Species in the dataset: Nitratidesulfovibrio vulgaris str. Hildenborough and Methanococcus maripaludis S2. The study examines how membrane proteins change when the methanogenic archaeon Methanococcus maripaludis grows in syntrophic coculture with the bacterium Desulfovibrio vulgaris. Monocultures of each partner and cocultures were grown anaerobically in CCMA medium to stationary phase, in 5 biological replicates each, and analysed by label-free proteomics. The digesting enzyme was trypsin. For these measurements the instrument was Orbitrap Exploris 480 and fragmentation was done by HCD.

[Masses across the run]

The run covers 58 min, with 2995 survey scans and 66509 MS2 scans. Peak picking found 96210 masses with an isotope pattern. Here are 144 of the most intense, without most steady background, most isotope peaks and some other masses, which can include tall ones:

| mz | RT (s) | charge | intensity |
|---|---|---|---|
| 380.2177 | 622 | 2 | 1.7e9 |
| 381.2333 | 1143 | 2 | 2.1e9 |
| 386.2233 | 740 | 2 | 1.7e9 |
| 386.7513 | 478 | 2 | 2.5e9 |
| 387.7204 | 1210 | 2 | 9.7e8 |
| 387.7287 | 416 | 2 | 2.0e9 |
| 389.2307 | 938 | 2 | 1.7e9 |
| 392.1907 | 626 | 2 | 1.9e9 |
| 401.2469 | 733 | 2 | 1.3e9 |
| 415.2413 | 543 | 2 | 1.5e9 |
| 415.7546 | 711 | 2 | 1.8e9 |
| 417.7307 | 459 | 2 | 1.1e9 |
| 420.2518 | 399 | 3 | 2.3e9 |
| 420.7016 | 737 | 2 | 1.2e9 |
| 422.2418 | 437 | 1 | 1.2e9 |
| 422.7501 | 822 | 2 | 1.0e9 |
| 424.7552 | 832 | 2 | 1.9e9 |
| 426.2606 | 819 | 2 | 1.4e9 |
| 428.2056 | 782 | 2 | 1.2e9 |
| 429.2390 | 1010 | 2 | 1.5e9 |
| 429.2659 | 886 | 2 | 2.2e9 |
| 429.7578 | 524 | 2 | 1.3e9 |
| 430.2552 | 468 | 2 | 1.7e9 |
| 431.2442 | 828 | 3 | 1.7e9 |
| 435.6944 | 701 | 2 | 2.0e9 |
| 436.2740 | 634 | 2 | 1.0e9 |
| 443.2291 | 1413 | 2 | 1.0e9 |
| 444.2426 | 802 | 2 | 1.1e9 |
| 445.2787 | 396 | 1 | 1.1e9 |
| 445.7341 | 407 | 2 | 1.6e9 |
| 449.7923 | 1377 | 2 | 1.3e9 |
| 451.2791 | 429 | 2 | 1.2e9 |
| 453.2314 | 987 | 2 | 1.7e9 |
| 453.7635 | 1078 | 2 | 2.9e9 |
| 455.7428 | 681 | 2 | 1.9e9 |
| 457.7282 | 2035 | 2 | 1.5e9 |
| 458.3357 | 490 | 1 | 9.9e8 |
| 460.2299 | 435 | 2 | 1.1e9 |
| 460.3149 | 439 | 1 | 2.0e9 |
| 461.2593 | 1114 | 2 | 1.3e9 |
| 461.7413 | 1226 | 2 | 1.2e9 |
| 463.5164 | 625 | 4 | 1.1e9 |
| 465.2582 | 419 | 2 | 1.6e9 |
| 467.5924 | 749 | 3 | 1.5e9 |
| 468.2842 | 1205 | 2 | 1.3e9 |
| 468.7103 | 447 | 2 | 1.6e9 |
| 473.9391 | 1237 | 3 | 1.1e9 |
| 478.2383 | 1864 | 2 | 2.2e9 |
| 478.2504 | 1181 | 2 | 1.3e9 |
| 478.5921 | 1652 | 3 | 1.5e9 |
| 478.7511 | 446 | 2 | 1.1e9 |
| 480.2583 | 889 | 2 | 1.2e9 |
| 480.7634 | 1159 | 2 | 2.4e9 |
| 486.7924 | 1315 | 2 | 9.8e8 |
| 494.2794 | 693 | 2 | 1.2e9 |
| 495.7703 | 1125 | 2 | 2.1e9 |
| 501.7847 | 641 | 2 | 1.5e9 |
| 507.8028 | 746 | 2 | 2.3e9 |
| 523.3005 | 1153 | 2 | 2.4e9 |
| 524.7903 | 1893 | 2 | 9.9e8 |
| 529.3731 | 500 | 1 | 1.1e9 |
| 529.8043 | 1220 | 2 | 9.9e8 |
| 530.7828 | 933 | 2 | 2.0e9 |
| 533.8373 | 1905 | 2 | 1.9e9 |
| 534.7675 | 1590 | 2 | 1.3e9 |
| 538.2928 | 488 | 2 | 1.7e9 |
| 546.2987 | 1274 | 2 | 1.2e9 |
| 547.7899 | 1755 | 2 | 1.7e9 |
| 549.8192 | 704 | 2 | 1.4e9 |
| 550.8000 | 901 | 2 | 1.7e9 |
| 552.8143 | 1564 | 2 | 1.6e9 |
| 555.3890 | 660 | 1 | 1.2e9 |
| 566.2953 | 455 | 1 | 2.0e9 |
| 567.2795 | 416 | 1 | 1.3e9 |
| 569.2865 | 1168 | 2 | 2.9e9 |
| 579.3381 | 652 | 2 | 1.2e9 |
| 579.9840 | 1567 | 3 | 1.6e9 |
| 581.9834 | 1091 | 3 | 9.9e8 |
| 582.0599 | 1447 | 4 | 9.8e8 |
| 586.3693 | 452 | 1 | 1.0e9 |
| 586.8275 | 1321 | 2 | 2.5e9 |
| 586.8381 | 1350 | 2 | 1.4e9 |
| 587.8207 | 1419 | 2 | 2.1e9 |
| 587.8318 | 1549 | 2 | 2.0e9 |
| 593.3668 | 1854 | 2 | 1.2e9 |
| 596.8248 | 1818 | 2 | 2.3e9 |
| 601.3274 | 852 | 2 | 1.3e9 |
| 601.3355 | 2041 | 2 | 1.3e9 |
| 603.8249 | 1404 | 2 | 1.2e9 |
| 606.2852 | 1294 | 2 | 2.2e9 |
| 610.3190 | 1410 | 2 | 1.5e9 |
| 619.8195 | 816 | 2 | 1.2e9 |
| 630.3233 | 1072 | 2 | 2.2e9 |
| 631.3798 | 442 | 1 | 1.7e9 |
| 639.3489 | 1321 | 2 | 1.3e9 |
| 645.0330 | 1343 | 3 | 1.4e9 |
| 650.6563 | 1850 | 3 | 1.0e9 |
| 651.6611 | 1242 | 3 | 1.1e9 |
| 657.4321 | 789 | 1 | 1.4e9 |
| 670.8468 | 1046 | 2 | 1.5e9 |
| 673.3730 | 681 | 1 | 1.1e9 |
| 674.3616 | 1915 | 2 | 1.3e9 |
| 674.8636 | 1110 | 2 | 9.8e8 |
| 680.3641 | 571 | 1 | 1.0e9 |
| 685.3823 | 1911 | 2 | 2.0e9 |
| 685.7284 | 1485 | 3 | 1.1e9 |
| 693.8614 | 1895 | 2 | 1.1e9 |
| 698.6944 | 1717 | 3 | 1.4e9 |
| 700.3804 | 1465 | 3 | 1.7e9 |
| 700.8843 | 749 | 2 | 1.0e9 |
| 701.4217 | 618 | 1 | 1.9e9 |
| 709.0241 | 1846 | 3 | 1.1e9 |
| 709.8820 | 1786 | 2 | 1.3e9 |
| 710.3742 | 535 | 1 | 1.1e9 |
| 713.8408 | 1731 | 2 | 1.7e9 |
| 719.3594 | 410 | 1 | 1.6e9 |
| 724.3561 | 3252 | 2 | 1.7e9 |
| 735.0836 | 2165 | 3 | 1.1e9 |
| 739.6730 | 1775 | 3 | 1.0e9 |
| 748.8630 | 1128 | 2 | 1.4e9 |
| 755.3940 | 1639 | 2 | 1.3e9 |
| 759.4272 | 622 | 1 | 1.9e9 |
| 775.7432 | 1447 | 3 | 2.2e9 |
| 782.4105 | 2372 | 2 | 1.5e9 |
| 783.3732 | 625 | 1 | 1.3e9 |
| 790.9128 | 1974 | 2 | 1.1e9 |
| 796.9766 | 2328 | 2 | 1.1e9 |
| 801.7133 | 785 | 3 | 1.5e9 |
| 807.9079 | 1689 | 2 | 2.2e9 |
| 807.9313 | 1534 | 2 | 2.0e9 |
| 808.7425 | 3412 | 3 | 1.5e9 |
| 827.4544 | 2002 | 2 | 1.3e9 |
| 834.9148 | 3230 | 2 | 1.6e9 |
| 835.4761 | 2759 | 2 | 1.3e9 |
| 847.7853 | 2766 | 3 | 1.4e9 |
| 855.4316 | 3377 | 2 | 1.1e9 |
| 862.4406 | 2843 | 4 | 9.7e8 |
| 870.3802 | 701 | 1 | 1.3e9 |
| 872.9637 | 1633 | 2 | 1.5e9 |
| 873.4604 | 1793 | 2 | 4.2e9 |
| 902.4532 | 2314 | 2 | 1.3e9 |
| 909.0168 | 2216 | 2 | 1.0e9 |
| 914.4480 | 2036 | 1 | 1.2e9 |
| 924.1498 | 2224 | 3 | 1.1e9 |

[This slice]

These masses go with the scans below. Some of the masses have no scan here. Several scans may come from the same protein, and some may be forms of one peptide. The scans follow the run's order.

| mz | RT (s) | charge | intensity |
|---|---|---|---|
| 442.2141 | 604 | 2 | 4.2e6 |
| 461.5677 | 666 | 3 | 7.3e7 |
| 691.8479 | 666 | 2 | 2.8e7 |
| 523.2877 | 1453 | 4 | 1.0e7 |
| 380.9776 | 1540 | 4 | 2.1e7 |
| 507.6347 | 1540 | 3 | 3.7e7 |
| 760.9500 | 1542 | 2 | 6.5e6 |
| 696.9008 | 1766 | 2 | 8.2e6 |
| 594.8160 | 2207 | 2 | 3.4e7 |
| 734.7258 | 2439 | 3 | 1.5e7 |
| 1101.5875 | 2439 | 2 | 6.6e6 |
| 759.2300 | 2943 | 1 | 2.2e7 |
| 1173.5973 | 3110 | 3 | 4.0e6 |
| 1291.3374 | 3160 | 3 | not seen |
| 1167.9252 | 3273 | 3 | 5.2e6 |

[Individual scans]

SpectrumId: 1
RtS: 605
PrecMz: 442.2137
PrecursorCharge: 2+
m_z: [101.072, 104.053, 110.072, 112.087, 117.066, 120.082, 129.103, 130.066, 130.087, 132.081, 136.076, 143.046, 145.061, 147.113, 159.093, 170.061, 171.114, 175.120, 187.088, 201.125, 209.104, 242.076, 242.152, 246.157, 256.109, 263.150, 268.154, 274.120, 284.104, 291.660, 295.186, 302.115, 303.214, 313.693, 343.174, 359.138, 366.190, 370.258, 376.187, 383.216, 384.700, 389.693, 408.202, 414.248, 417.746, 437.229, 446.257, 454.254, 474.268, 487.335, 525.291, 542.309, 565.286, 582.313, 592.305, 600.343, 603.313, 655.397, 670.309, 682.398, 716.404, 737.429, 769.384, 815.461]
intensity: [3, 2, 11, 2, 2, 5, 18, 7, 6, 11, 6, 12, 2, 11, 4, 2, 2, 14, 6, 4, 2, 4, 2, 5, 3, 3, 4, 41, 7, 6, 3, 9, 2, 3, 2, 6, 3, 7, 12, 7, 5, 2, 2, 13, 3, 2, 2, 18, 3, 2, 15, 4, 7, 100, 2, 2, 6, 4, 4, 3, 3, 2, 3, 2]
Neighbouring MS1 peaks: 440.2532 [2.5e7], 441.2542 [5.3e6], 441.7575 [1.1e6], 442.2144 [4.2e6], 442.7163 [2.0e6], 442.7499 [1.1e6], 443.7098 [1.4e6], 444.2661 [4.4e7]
Peptide call: DWGAAHAR
Confidence in the match: almost certain
Peak identities: 582.313 y6, 274.120 a2, 454.254 y4, 525.291 y5, 175.120 y1, 376.187 y7-17(2+), 110.072 H immonium, 302.115 b2, 565.286 y6-17, 284.104 b2-18, 383.216 y3, 359.138 b3, 291.660 y6(2+), 246.157 y2, 384.700 y7(2+), 159.093 W immonium, 263.150 y5(2+), 366.190 y3-17, 112.087 R-17 immonium, 209.104 AH internal, 437.229 y4-17

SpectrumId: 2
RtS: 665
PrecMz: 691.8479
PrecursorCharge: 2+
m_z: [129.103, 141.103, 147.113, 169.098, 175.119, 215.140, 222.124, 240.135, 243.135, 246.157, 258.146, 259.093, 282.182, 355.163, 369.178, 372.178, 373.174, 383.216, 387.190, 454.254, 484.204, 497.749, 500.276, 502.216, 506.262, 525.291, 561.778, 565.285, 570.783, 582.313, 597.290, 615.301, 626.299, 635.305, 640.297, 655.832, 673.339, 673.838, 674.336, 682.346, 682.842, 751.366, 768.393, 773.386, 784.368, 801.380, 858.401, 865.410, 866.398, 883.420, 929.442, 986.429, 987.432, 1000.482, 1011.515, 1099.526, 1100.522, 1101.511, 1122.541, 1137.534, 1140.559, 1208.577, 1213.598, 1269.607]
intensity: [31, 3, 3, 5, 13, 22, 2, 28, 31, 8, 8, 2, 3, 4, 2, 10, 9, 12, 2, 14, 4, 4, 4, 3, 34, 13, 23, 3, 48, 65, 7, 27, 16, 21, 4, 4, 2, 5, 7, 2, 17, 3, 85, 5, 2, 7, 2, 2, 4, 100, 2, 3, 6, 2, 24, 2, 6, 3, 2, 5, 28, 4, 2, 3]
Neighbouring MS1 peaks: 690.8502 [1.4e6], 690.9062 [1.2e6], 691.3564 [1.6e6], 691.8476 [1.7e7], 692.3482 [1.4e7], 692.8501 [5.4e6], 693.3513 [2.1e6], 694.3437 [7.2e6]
Against scan 1, this peptide measures about 499.27 Da heavier. The peaks in common include scan 1's y1, y2, y3, y4, y5 and y6. Shifted by that mass: that scan's b2 to 801.380 (b6 here), b3 to 858.401 (b7 here).
Peptide call: LEEKDWGAAHAR
Confidence in the match: almost certain
Peak identities: 883.420 y8, 768.393 y7, 582.313 y6, 570.783 y10(2+), 506.262 y9(2+), 243.135 b2, 1140.559 y10, 240.135 EK-18 internal, 615.301 b5, 1011.515 y9, 561.778 y10-18(2+), 215.140 a2, 635.305 y11(2+), 682.842 precursor-18(2+), 626.299 y11-18(2+), 454.254 y4, 175.119 y1, 525.291 y5, 383.216 y3, 372.178 b3, 373.174 EKD internal, 246.157 y2, 258.146 EK internal, 801.380 b6, 597.290 b5-18, 773.386 a6, 1137.534 b10, 866.398 y8-17, 1208.577 b11, 500.276 b4, 355.163 EKD-18 internal, 497.749 y9-17(2+), 751.366 y7-17, 502.216 EEKD internal, 1269.607 y11, 565.285 y6-17, 369.178 EEK-18 internal, 1000.482 b9, 1122.541 y10-18, 259.093 EE internal, 929.442 b8, 387.190 EEK internal, 858.401 b7, 865.410 y8-18

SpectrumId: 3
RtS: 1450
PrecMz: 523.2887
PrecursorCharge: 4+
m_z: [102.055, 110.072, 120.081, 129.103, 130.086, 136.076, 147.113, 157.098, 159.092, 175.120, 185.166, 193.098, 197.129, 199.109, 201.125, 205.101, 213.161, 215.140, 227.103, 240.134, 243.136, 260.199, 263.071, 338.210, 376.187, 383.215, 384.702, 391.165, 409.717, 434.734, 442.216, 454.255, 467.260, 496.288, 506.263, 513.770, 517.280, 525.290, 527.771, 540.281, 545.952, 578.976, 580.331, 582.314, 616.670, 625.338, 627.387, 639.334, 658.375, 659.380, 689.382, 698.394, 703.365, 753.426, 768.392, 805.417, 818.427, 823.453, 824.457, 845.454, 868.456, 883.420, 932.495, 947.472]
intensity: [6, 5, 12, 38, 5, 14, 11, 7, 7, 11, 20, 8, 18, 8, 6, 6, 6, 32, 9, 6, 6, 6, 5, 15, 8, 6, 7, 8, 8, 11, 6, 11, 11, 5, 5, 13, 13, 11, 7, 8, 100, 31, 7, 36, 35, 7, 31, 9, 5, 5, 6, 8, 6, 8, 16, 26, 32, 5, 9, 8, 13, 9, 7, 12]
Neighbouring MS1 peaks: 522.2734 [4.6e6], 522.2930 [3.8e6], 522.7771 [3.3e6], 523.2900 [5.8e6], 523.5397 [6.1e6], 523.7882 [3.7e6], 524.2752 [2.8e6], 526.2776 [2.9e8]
Against scan 2, the neutral mass is about 707.44 Da heavier. The peaks in common include scan 2's y1, y3, y4, y5, y6, y7, y8 and y9(2+).
Peptide call: EILVPRLEEKDWGAAHAR
Confidence in the match: almost certain
Peak identities: 545.952 y14(3+), 582.314 y6, 616.670 y16(3+), 215.140 a2, 818.427 y14(2+), 578.976 y15(3+), 185.166 LV-28 internal, 197.129 VP internal, 768.392 y7, 338.210 b3-18, 454.255 y4, 525.290 y5, 175.120 y1, 883.420 y8, 639.334 b17(3+), 845.454 b15-18(2+), 753.426 PRLEEK internal, 376.187 y7-17(2+), 384.702 y7(2+), 159.092 W immonium, 442.216 y8(2+), 383.215 y3, 243.136 b2, 102.055 a1, 213.161 LV internal, 110.072 H immonium, 506.263 y9(2+), 496.288 PRLE internal

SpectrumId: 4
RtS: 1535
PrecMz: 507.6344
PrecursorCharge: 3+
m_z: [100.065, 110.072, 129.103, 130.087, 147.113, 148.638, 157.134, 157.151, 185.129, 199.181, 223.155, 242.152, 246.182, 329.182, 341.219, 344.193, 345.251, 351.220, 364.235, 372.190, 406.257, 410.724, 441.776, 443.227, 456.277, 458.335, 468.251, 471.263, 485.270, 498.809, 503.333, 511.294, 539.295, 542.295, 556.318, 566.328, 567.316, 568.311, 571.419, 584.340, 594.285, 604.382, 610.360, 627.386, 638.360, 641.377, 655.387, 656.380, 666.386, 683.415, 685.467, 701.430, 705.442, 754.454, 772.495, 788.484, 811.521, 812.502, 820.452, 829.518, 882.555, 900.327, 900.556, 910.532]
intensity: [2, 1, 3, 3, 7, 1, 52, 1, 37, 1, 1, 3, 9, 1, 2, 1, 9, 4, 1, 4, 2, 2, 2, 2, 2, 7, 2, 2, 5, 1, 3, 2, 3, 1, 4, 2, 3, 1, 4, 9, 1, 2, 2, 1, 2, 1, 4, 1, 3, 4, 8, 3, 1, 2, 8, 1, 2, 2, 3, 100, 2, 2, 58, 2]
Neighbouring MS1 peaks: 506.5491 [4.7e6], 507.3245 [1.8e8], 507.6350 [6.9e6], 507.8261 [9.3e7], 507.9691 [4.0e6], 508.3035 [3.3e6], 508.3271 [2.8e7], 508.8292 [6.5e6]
Peptide call: IIHIDIDPTSIRK
Confidence in the match: highly likely
Peak identities: 147.113 y1, 683.415 y6-18, 351.220 y6(2+), 820.452 b7, 701.430 y6, 130.087 y1-17, 129.103 y1-18, 503.333 y4, 604.382 y5, 456.277 y8-18(2+), 364.235 b3, 199.181 a2, 705.442 b6, 110.072 H immonium
Likely also present: LAGSNLLVVK, charge 2, m/z 507.32; its peaks: 185.129 b2, 242.152 b3, 246.182 y2, 329.182 b4, 345.251 y3, 443.227 b5, 458.335 y4, 571.419 y5, 685.467 y6, 772.495 y7, 829.518 y8, 900.556 y9

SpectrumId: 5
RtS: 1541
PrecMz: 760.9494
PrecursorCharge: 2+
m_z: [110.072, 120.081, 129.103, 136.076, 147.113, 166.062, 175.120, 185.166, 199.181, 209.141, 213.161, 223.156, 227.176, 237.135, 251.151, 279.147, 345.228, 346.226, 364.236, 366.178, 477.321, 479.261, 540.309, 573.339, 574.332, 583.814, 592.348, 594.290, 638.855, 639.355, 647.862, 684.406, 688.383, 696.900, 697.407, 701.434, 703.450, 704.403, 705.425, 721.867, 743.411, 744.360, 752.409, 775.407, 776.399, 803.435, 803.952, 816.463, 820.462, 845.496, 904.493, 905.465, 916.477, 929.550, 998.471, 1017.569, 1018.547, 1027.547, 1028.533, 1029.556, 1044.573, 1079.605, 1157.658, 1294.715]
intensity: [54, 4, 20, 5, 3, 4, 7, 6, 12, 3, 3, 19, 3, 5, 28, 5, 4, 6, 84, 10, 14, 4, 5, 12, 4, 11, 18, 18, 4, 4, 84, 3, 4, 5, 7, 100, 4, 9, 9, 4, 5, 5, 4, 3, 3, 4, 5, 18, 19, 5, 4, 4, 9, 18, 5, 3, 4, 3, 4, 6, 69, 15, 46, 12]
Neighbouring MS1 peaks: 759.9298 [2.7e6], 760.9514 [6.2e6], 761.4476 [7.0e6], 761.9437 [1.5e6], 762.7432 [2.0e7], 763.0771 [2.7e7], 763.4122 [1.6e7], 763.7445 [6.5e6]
The same neutral mass as scan 4, in a different charge state and at about the same time. Shared peaks include scan 4's b3, b6, b7, y1 and y6.
Peptide call: IIHIDIDPTSIRK
Confidence in the match: almost certain
Peak identities: 701.434 y6, 364.236 b3, 647.862 y11(2+), 1044.573 y9, 110.072 H immonium, 1157.658 y10, 251.151 IH internal, 129.103 y1-18, 223.156 IH-28 internal, 820.462 b7, 929.550 y8, 816.463 y7, 592.348 b5, 477.321 b4, 199.181 a2, 1294.715 y11, 366.178 HID internal, 705.425 b6, 704.403 y12(2+), 346.226 b3-18, 479.261 IHID internal, 639.355 y11-17(2+), 574.332 b5-18, 638.855 y11-18(2+), 227.176 b2, 147.113 y1, 1027.547 y9-17, 684.406 y6-17

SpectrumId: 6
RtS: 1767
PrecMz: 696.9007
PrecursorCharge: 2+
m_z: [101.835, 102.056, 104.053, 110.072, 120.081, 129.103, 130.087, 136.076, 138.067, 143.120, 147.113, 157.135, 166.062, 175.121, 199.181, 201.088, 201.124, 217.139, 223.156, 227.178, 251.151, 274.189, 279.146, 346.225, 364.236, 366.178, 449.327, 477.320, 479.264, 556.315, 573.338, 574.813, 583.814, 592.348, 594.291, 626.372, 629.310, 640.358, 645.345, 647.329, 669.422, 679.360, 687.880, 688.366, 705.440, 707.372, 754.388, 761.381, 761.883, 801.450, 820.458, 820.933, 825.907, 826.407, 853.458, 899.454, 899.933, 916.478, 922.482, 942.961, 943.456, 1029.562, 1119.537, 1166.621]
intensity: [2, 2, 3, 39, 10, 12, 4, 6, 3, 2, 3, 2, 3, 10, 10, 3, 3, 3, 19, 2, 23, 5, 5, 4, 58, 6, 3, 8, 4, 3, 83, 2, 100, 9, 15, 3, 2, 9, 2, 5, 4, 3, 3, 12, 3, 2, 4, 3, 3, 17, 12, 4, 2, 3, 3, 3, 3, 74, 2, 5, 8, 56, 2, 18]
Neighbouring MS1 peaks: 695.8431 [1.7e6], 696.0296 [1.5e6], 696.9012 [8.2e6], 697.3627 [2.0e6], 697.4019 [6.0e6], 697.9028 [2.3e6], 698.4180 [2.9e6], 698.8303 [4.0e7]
Compared with scan 4, the neutral mass is about 128.09 Da lighter. Shared peaks include scan 4's b3, b6 and b7. Moved by the same mass: that scan's y6 to 573.338 (y5 here).
Peptide call: IIHIDIDPTSIR
Confidence in the match: almost certain
Peak identities: 583.814 y10(2+), 573.338 y5, 916.478 y8, 364.236 b3, 1029.562 y9, 110.072 H immonium, 251.151 IH internal, 223.156 IH-28 internal, 1166.621 y10, 801.450 y7, 688.366 y6, 820.458 b7, 199.181 a2, 175.121 y1, 640.358 y11(2+), 592.348 b5, 477.320 b4, 366.178 HID internal, 346.225 b3-18, 479.264 IHID internal, 899.454 y8-17, 201.124 SI internal, 556.315 y5-17, 705.440 b6, 449.327 a4, 574.813 y10-18(2+), 227.178 b2

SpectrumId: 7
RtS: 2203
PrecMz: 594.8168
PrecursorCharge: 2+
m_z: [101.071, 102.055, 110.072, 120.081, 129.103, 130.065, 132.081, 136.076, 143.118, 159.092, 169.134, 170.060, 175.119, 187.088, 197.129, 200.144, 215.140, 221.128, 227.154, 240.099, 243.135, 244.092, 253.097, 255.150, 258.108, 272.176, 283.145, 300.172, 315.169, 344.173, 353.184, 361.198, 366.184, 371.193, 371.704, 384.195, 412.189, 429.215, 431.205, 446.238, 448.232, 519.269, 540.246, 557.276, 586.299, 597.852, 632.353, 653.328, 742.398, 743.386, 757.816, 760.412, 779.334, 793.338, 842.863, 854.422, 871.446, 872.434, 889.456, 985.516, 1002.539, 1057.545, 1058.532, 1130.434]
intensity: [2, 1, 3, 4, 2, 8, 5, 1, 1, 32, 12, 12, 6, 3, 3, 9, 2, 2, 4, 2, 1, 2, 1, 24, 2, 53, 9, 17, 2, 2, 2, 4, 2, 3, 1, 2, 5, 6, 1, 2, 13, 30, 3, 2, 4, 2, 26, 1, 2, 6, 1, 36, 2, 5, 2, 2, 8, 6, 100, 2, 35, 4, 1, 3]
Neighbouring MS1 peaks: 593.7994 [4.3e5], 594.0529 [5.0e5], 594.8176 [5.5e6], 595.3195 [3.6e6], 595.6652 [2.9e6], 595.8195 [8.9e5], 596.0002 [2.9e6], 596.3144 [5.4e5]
Peptide call: WLEQLASWR
Confidence in the match: almost certain
Peak identities: 889.456 y7, 272.176 a2, 760.412 y6, 1002.539 y8, 159.092 W immonium, 519.269 y4, 632.353 y5, 300.172 b2, 448.232 y3, 871.446 y7-18, 175.119 y1, 743.386 y6-17, 872.434 y7-17, 429.215 b3, 586.299 precursor-17(2+), 361.198 y2, 540.246 b4-17, 371.193 LEQ internal, 557.276 b4, 353.184 LEQ-18 internal, 240.099 EQ-18 internal, 258.108 EQ internal, 985.516 y8-17, 101.071 Q immonium, 742.398 y6-18, 344.173 y2-17, 215.140 LE-28 internal, 371.704 y6-18(2+), 653.328 b5-17, 431.205 y3-17, 243.135 LE internal, 102.055 E immonium

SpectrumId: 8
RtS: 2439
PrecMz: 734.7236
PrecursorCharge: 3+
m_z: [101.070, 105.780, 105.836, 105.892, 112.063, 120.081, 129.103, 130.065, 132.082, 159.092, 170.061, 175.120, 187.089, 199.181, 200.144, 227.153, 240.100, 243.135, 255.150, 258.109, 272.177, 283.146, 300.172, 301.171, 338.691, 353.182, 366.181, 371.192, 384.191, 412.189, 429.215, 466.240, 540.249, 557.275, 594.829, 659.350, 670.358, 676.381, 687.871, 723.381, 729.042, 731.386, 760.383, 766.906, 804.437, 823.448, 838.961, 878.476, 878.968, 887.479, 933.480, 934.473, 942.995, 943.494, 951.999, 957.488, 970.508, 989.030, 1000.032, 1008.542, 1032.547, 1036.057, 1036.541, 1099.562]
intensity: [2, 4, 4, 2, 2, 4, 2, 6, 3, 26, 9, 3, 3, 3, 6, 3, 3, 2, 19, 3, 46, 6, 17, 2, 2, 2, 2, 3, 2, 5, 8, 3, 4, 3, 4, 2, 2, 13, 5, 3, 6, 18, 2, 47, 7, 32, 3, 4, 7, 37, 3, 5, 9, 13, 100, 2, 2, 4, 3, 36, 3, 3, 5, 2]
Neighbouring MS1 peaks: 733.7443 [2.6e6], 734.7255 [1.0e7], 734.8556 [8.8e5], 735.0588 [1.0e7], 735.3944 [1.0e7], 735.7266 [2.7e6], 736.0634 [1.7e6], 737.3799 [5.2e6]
Relative to scan 7, the neutral mass is about 1013.53 Da heavier. Recurring here: that scan's b2, b3, b4 and y1.
Peptide call: WLEQLASWRVEQPLGFSR
Confidence in the match: almost certain
Peak identities: 951.999 y16(2+), 766.906 y13(2+), 272.177 a2, 887.479 y15(2+), 1008.542 y17(2+), 823.448 y14(2+), 159.092 W immonium, 731.386 y12(2+), 300.172 b2, 676.381 y6, 943.494 y16-17(2+), 942.995 y16-18(2+), 429.215 b3, 878.968 y15-17(2+), 804.437 y7, 729.042 precursor-17(3+), 687.871 y11(2+), 540.249 b4-17, 120.081 F immonium, 878.476 y15-18(2+), 594.829 y10(2+), 371.192 LEQ internal, 175.120 y1, 466.240 y4, 933.480 y8, 1000.032 y17-17(2+), 557.275 b4, 240.100 EQ-18 internal, 258.109 EQ internal, 1032.547 y9, 723.381 b6-18, 338.691 y6(2+), 101.070 Q immonium, 353.182 LEQ-18 internal, 670.358 b5, 659.350 y6-17, 243.135 LE internal

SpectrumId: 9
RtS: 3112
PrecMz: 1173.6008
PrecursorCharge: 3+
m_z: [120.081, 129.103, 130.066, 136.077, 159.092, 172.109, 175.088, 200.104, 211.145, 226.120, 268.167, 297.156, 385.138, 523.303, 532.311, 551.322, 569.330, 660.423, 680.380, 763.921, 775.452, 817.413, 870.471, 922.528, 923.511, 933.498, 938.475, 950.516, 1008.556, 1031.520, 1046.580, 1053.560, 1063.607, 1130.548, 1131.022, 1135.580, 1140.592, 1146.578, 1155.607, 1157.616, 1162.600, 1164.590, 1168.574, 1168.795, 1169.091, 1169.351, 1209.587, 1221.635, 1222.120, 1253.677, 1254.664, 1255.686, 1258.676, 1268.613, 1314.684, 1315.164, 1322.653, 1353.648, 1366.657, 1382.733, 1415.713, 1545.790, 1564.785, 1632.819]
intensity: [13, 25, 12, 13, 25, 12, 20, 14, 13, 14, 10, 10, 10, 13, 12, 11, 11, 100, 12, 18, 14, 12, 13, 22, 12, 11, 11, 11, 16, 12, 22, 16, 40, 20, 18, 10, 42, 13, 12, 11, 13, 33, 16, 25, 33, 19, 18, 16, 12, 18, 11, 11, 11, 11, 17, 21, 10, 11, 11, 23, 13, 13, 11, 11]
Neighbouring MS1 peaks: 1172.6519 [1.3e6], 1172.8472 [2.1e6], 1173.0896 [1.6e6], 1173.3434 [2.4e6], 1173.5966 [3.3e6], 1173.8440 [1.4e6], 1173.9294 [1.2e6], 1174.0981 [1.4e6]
Peptide call: IPVASTLMGLGAFPGDDPLWLGM[+15.9949]LGMHGTYAANK picked at isotope +1
Confidence in the match: less likely
Alternatives: IPVASTLMGLGAFPGDDPLWLGMLGM[+15.9949]HGTYAANK picked at isotope +1 - less likely; IPVASTLMGLGAFPGDDPLW[+15.9949]LGMLGMHGTYAANK picked at isotope +1 - less likely; IPVASTLMGLGAFPGDDPLWLGM[+15.9949]LGMHGTYAAN[+0.9840]K - less likely
Peak identities (best match): 159.092 W immonium, 129.103 y1-18, 1130.548 y21(2+), 870.471 b9, 120.081 F immonium, 1415.713 y14-64, 211.145 b2, 136.077 Y immonium, 938.475 y17(2+), 569.330 b6, 1258.676 b13, 551.322 b6-18

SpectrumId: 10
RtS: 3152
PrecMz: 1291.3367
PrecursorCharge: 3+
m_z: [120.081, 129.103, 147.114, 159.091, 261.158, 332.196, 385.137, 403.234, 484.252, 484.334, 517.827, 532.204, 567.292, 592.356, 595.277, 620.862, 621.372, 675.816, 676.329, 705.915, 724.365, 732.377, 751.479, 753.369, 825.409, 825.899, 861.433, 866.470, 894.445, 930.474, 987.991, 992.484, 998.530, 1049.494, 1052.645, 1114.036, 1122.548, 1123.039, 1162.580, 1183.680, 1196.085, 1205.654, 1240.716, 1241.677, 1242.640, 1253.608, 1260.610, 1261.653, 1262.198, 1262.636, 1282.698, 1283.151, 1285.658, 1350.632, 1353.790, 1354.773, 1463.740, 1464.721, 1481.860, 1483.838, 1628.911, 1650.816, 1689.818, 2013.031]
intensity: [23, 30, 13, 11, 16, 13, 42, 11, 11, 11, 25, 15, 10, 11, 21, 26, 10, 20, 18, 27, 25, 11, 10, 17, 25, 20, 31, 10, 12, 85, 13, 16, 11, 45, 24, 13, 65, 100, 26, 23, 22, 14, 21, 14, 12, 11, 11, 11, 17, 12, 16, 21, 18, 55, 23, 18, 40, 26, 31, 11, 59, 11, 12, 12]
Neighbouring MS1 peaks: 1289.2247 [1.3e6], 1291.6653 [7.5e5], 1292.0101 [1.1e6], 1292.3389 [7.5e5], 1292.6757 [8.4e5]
Peptide call: TLRIPVASTLMGLGAFPGDDPLWLGMLGMHGTYAANK
Confidence in the match: almost certain
Peak identities: 930.474 y17(2+), 1122.548 y21(2+), 1628.911 b16, 1350.632 y13, 1049.494 y10, 385.137 PGDD internal, 1463.740 y14, 861.433 y8, 1481.860 b15, 129.103 y1-18, 705.915 b14(2+), 620.862 b12(2+), 1162.580 y11, 724.365 y7, 825.409 y15(2+), 517.827 b10-18(2+), 1052.645 b10, 1183.680 b11, 1353.790 b13, 120.081 F immonium, 1196.085 y22(2+), 595.277 PGDDPL internal, 1240.716 b12, 675.816 y13(2+), 1285.658 precursor-17(3+), 261.158 y2, 992.484 y9, 987.991 y18(2+), 332.196 y3, 1114.036 y21-17(2+), 147.114 y1, 2013.031 b20, 403.234 y4, 1261.653 b24(2+), 484.334 b4, 732.377 y14(2+), 592.356 b11(2+), 159.091 W immonium, 998.530 b20-17(2+), 751.479 b7

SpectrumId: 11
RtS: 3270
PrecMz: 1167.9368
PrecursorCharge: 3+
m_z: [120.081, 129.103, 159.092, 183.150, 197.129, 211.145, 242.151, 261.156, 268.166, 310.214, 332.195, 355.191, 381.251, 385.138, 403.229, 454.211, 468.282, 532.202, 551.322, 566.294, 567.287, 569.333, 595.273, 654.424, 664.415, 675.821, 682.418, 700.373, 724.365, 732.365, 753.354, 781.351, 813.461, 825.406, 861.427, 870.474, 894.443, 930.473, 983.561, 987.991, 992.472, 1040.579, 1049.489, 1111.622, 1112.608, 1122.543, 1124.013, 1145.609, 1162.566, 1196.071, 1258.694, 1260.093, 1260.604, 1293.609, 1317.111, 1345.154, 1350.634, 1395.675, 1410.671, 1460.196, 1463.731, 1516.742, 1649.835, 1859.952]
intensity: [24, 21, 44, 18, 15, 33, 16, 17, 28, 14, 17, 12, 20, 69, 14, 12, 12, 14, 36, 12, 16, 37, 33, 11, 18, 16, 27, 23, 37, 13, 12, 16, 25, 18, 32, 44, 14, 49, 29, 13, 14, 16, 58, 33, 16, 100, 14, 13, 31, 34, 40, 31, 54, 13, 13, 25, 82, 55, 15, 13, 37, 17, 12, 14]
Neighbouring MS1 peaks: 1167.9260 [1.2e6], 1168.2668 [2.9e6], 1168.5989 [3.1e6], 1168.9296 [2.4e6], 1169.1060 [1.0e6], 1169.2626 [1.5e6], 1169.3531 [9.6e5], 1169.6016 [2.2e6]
Compared with scan 10, the neutral mass is about 370.20 Da lighter. Shared peaks include that scan's y13(2+), y14, y14(2+), y15(2+), y17(2+), y18(2+), y21(2+) and y22(2+). Moved by the same mass: scan 10's b11 to 813.461 (b8 here), b16 to 1258.694 (b13 here).
Peptide call: IPVASTLMGLGAFPGDDPLWLGMLGMHGTYAANK
Confidence in the match: highly likely
Peak identities: 1122.543 y21(2+), 1350.634 y13, 385.138 PGDD internal, 1049.489 y10, 1260.604 y24(2+) M+1, 930.473 y17(2+), 159.092 W immonium, 870.474 b9, 1258.694 b13, 1463.731 y14, 569.333 b6, 724.365 y7, 551.322 b6-18, 1196.071 y22(2+), 211.145 b2, 1111.622 b12, 595.273 PGDDPL internal, 861.427 y8, 1260.093 y24(2+), 1162.566 y11, 983.561 b10, 268.166 PVA internal, 682.418 b7, 1345.154 y26(2+), 813.461 b8, 120.081 F immonium, 129.103 y1-18, 381.251 b4, 664.415 b7-18, 825.406 y15(2+), 183.150 a2, 332.195 y3, 261.156 y2, 242.151 LGA internal, 675.821 y13(2+), 1040.579 b11, 197.129 PV internal, 1410.671 y27(2+), 310.214 b3, 1859.952 y17, 992.472 y9, 403.229 y4, 732.365 y14(2+), 1293.609 y12, 987.991 y18(2+), 468.282 b5, 566.294 y5, 654.424 a7

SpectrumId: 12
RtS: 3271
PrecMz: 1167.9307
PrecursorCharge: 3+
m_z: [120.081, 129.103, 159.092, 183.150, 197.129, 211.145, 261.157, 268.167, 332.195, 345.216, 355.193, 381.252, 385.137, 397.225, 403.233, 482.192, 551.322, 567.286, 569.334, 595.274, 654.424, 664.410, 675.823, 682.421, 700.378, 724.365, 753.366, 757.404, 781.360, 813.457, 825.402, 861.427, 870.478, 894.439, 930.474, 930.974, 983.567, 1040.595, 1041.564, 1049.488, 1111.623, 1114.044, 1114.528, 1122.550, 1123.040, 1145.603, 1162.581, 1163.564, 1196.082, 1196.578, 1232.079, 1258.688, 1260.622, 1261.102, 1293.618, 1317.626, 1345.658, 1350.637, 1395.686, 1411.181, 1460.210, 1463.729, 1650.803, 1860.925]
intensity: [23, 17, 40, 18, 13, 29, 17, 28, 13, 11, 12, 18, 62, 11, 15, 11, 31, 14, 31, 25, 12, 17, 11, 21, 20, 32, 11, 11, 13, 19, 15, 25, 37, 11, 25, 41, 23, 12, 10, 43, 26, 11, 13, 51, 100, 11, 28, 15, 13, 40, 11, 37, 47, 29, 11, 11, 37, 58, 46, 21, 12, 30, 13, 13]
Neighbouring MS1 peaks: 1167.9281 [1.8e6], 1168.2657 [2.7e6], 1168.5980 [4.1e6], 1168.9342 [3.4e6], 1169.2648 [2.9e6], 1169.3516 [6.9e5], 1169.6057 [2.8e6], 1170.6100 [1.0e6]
Same precursor as scan 11 and at about the same time. Shared peaks include scan 11's y12, y13, y13(2+), y14, y15(2+), y17(2+), y21(2+) and y22(2+).
Peptide call: IPVASTLMGLGAFPGDDPLWLGMLGMHGTYAANK
Confidence in the match: almost certain
Peak identities: 385.137 PGDD internal, 1350.637 y13, 1122.550 y21(2+), 1049.488 y10, 930.974 y17(2+) M+1, 159.092 W immonium, 870.478 b9, 1258.688 b13, 724.365 y7, 551.322 b6-18, 569.334 b6, 1463.729 y14, 211.145 b2, 1162.581 y11, 268.167 PVA internal, 1111.623 b12, 930.474 y17(2+), 595.274 PGDDPL internal, 861.427 y8, 120.081 F immonium, 983.567 b10, 682.421 b7, 813.457 b8, 381.252 b4, 183.150 a2, 261.157 y2, 129.103 y1-18, 664.410 b7-18, 825.402 y15(2+), 403.233 y4, 332.195 y3, 197.129 PV internal, 1196.082 y22(2+), 1040.595 b11, 654.424 a7, 397.225 PLW internal, 675.823 y13(2+), 482.192 PGDDP internal, 1293.618 y12

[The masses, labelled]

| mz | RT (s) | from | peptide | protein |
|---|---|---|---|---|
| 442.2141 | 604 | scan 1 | DWGAAHAR | ilvB-2 |
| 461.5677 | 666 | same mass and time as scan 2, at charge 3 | LEEKDWGAAHAR | ilvB-2 |
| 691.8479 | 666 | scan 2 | LEEKDWGAAHAR | ilvB-2 |
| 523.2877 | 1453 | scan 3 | EILVPRLEEKDWGAAHAR | ilvB-2 |
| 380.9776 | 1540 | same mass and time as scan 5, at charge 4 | IIHIDIDPTSIRK | ilvB-2 |
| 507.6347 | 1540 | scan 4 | IIHIDIDPTSIRK | ilvB-2 |
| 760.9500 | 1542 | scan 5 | IIHIDIDPTSIRK | ilvB-2 |
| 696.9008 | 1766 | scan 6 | IIHIDIDPTSIR | ilvB-2 |
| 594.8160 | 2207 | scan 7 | WLEQLASWR | ilvB-2 |
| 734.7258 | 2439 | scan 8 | WLEQLASWRVEQPLGFSR | ilvB-2 |
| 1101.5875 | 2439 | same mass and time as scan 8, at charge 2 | WLEQLASWRVEQPLGFSR | ilvB-2 |
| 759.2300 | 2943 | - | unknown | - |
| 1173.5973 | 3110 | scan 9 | IPVASTLMGLGAFPGDDPLWLGM[+15.9949]LGMHGTYAANK picked at isotope +1 (only a guess) | ilvB-2, if the peptide is right |
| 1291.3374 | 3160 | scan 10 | TLRIPVASTLMGLGAFPGDDPLWLGMLGMHGTYAANK | ilvB-2 |
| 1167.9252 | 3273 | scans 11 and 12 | IPVASTLMGLGAFPGDDPLWLGMLGMHGTYAANK | ilvB-2 |

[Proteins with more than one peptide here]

- Scans 1, 2, 3, 4, 5, 6, 7, 8, 10, 11 and 12: 9 peptides of Acetolactate synthase (ilvB-2, Q3V892, Nitratidesulfovibrio vulgaris). These scans cover residues 229-265, 297-309 and 330-365 of its 563 residues. Scan 9 may belong here too.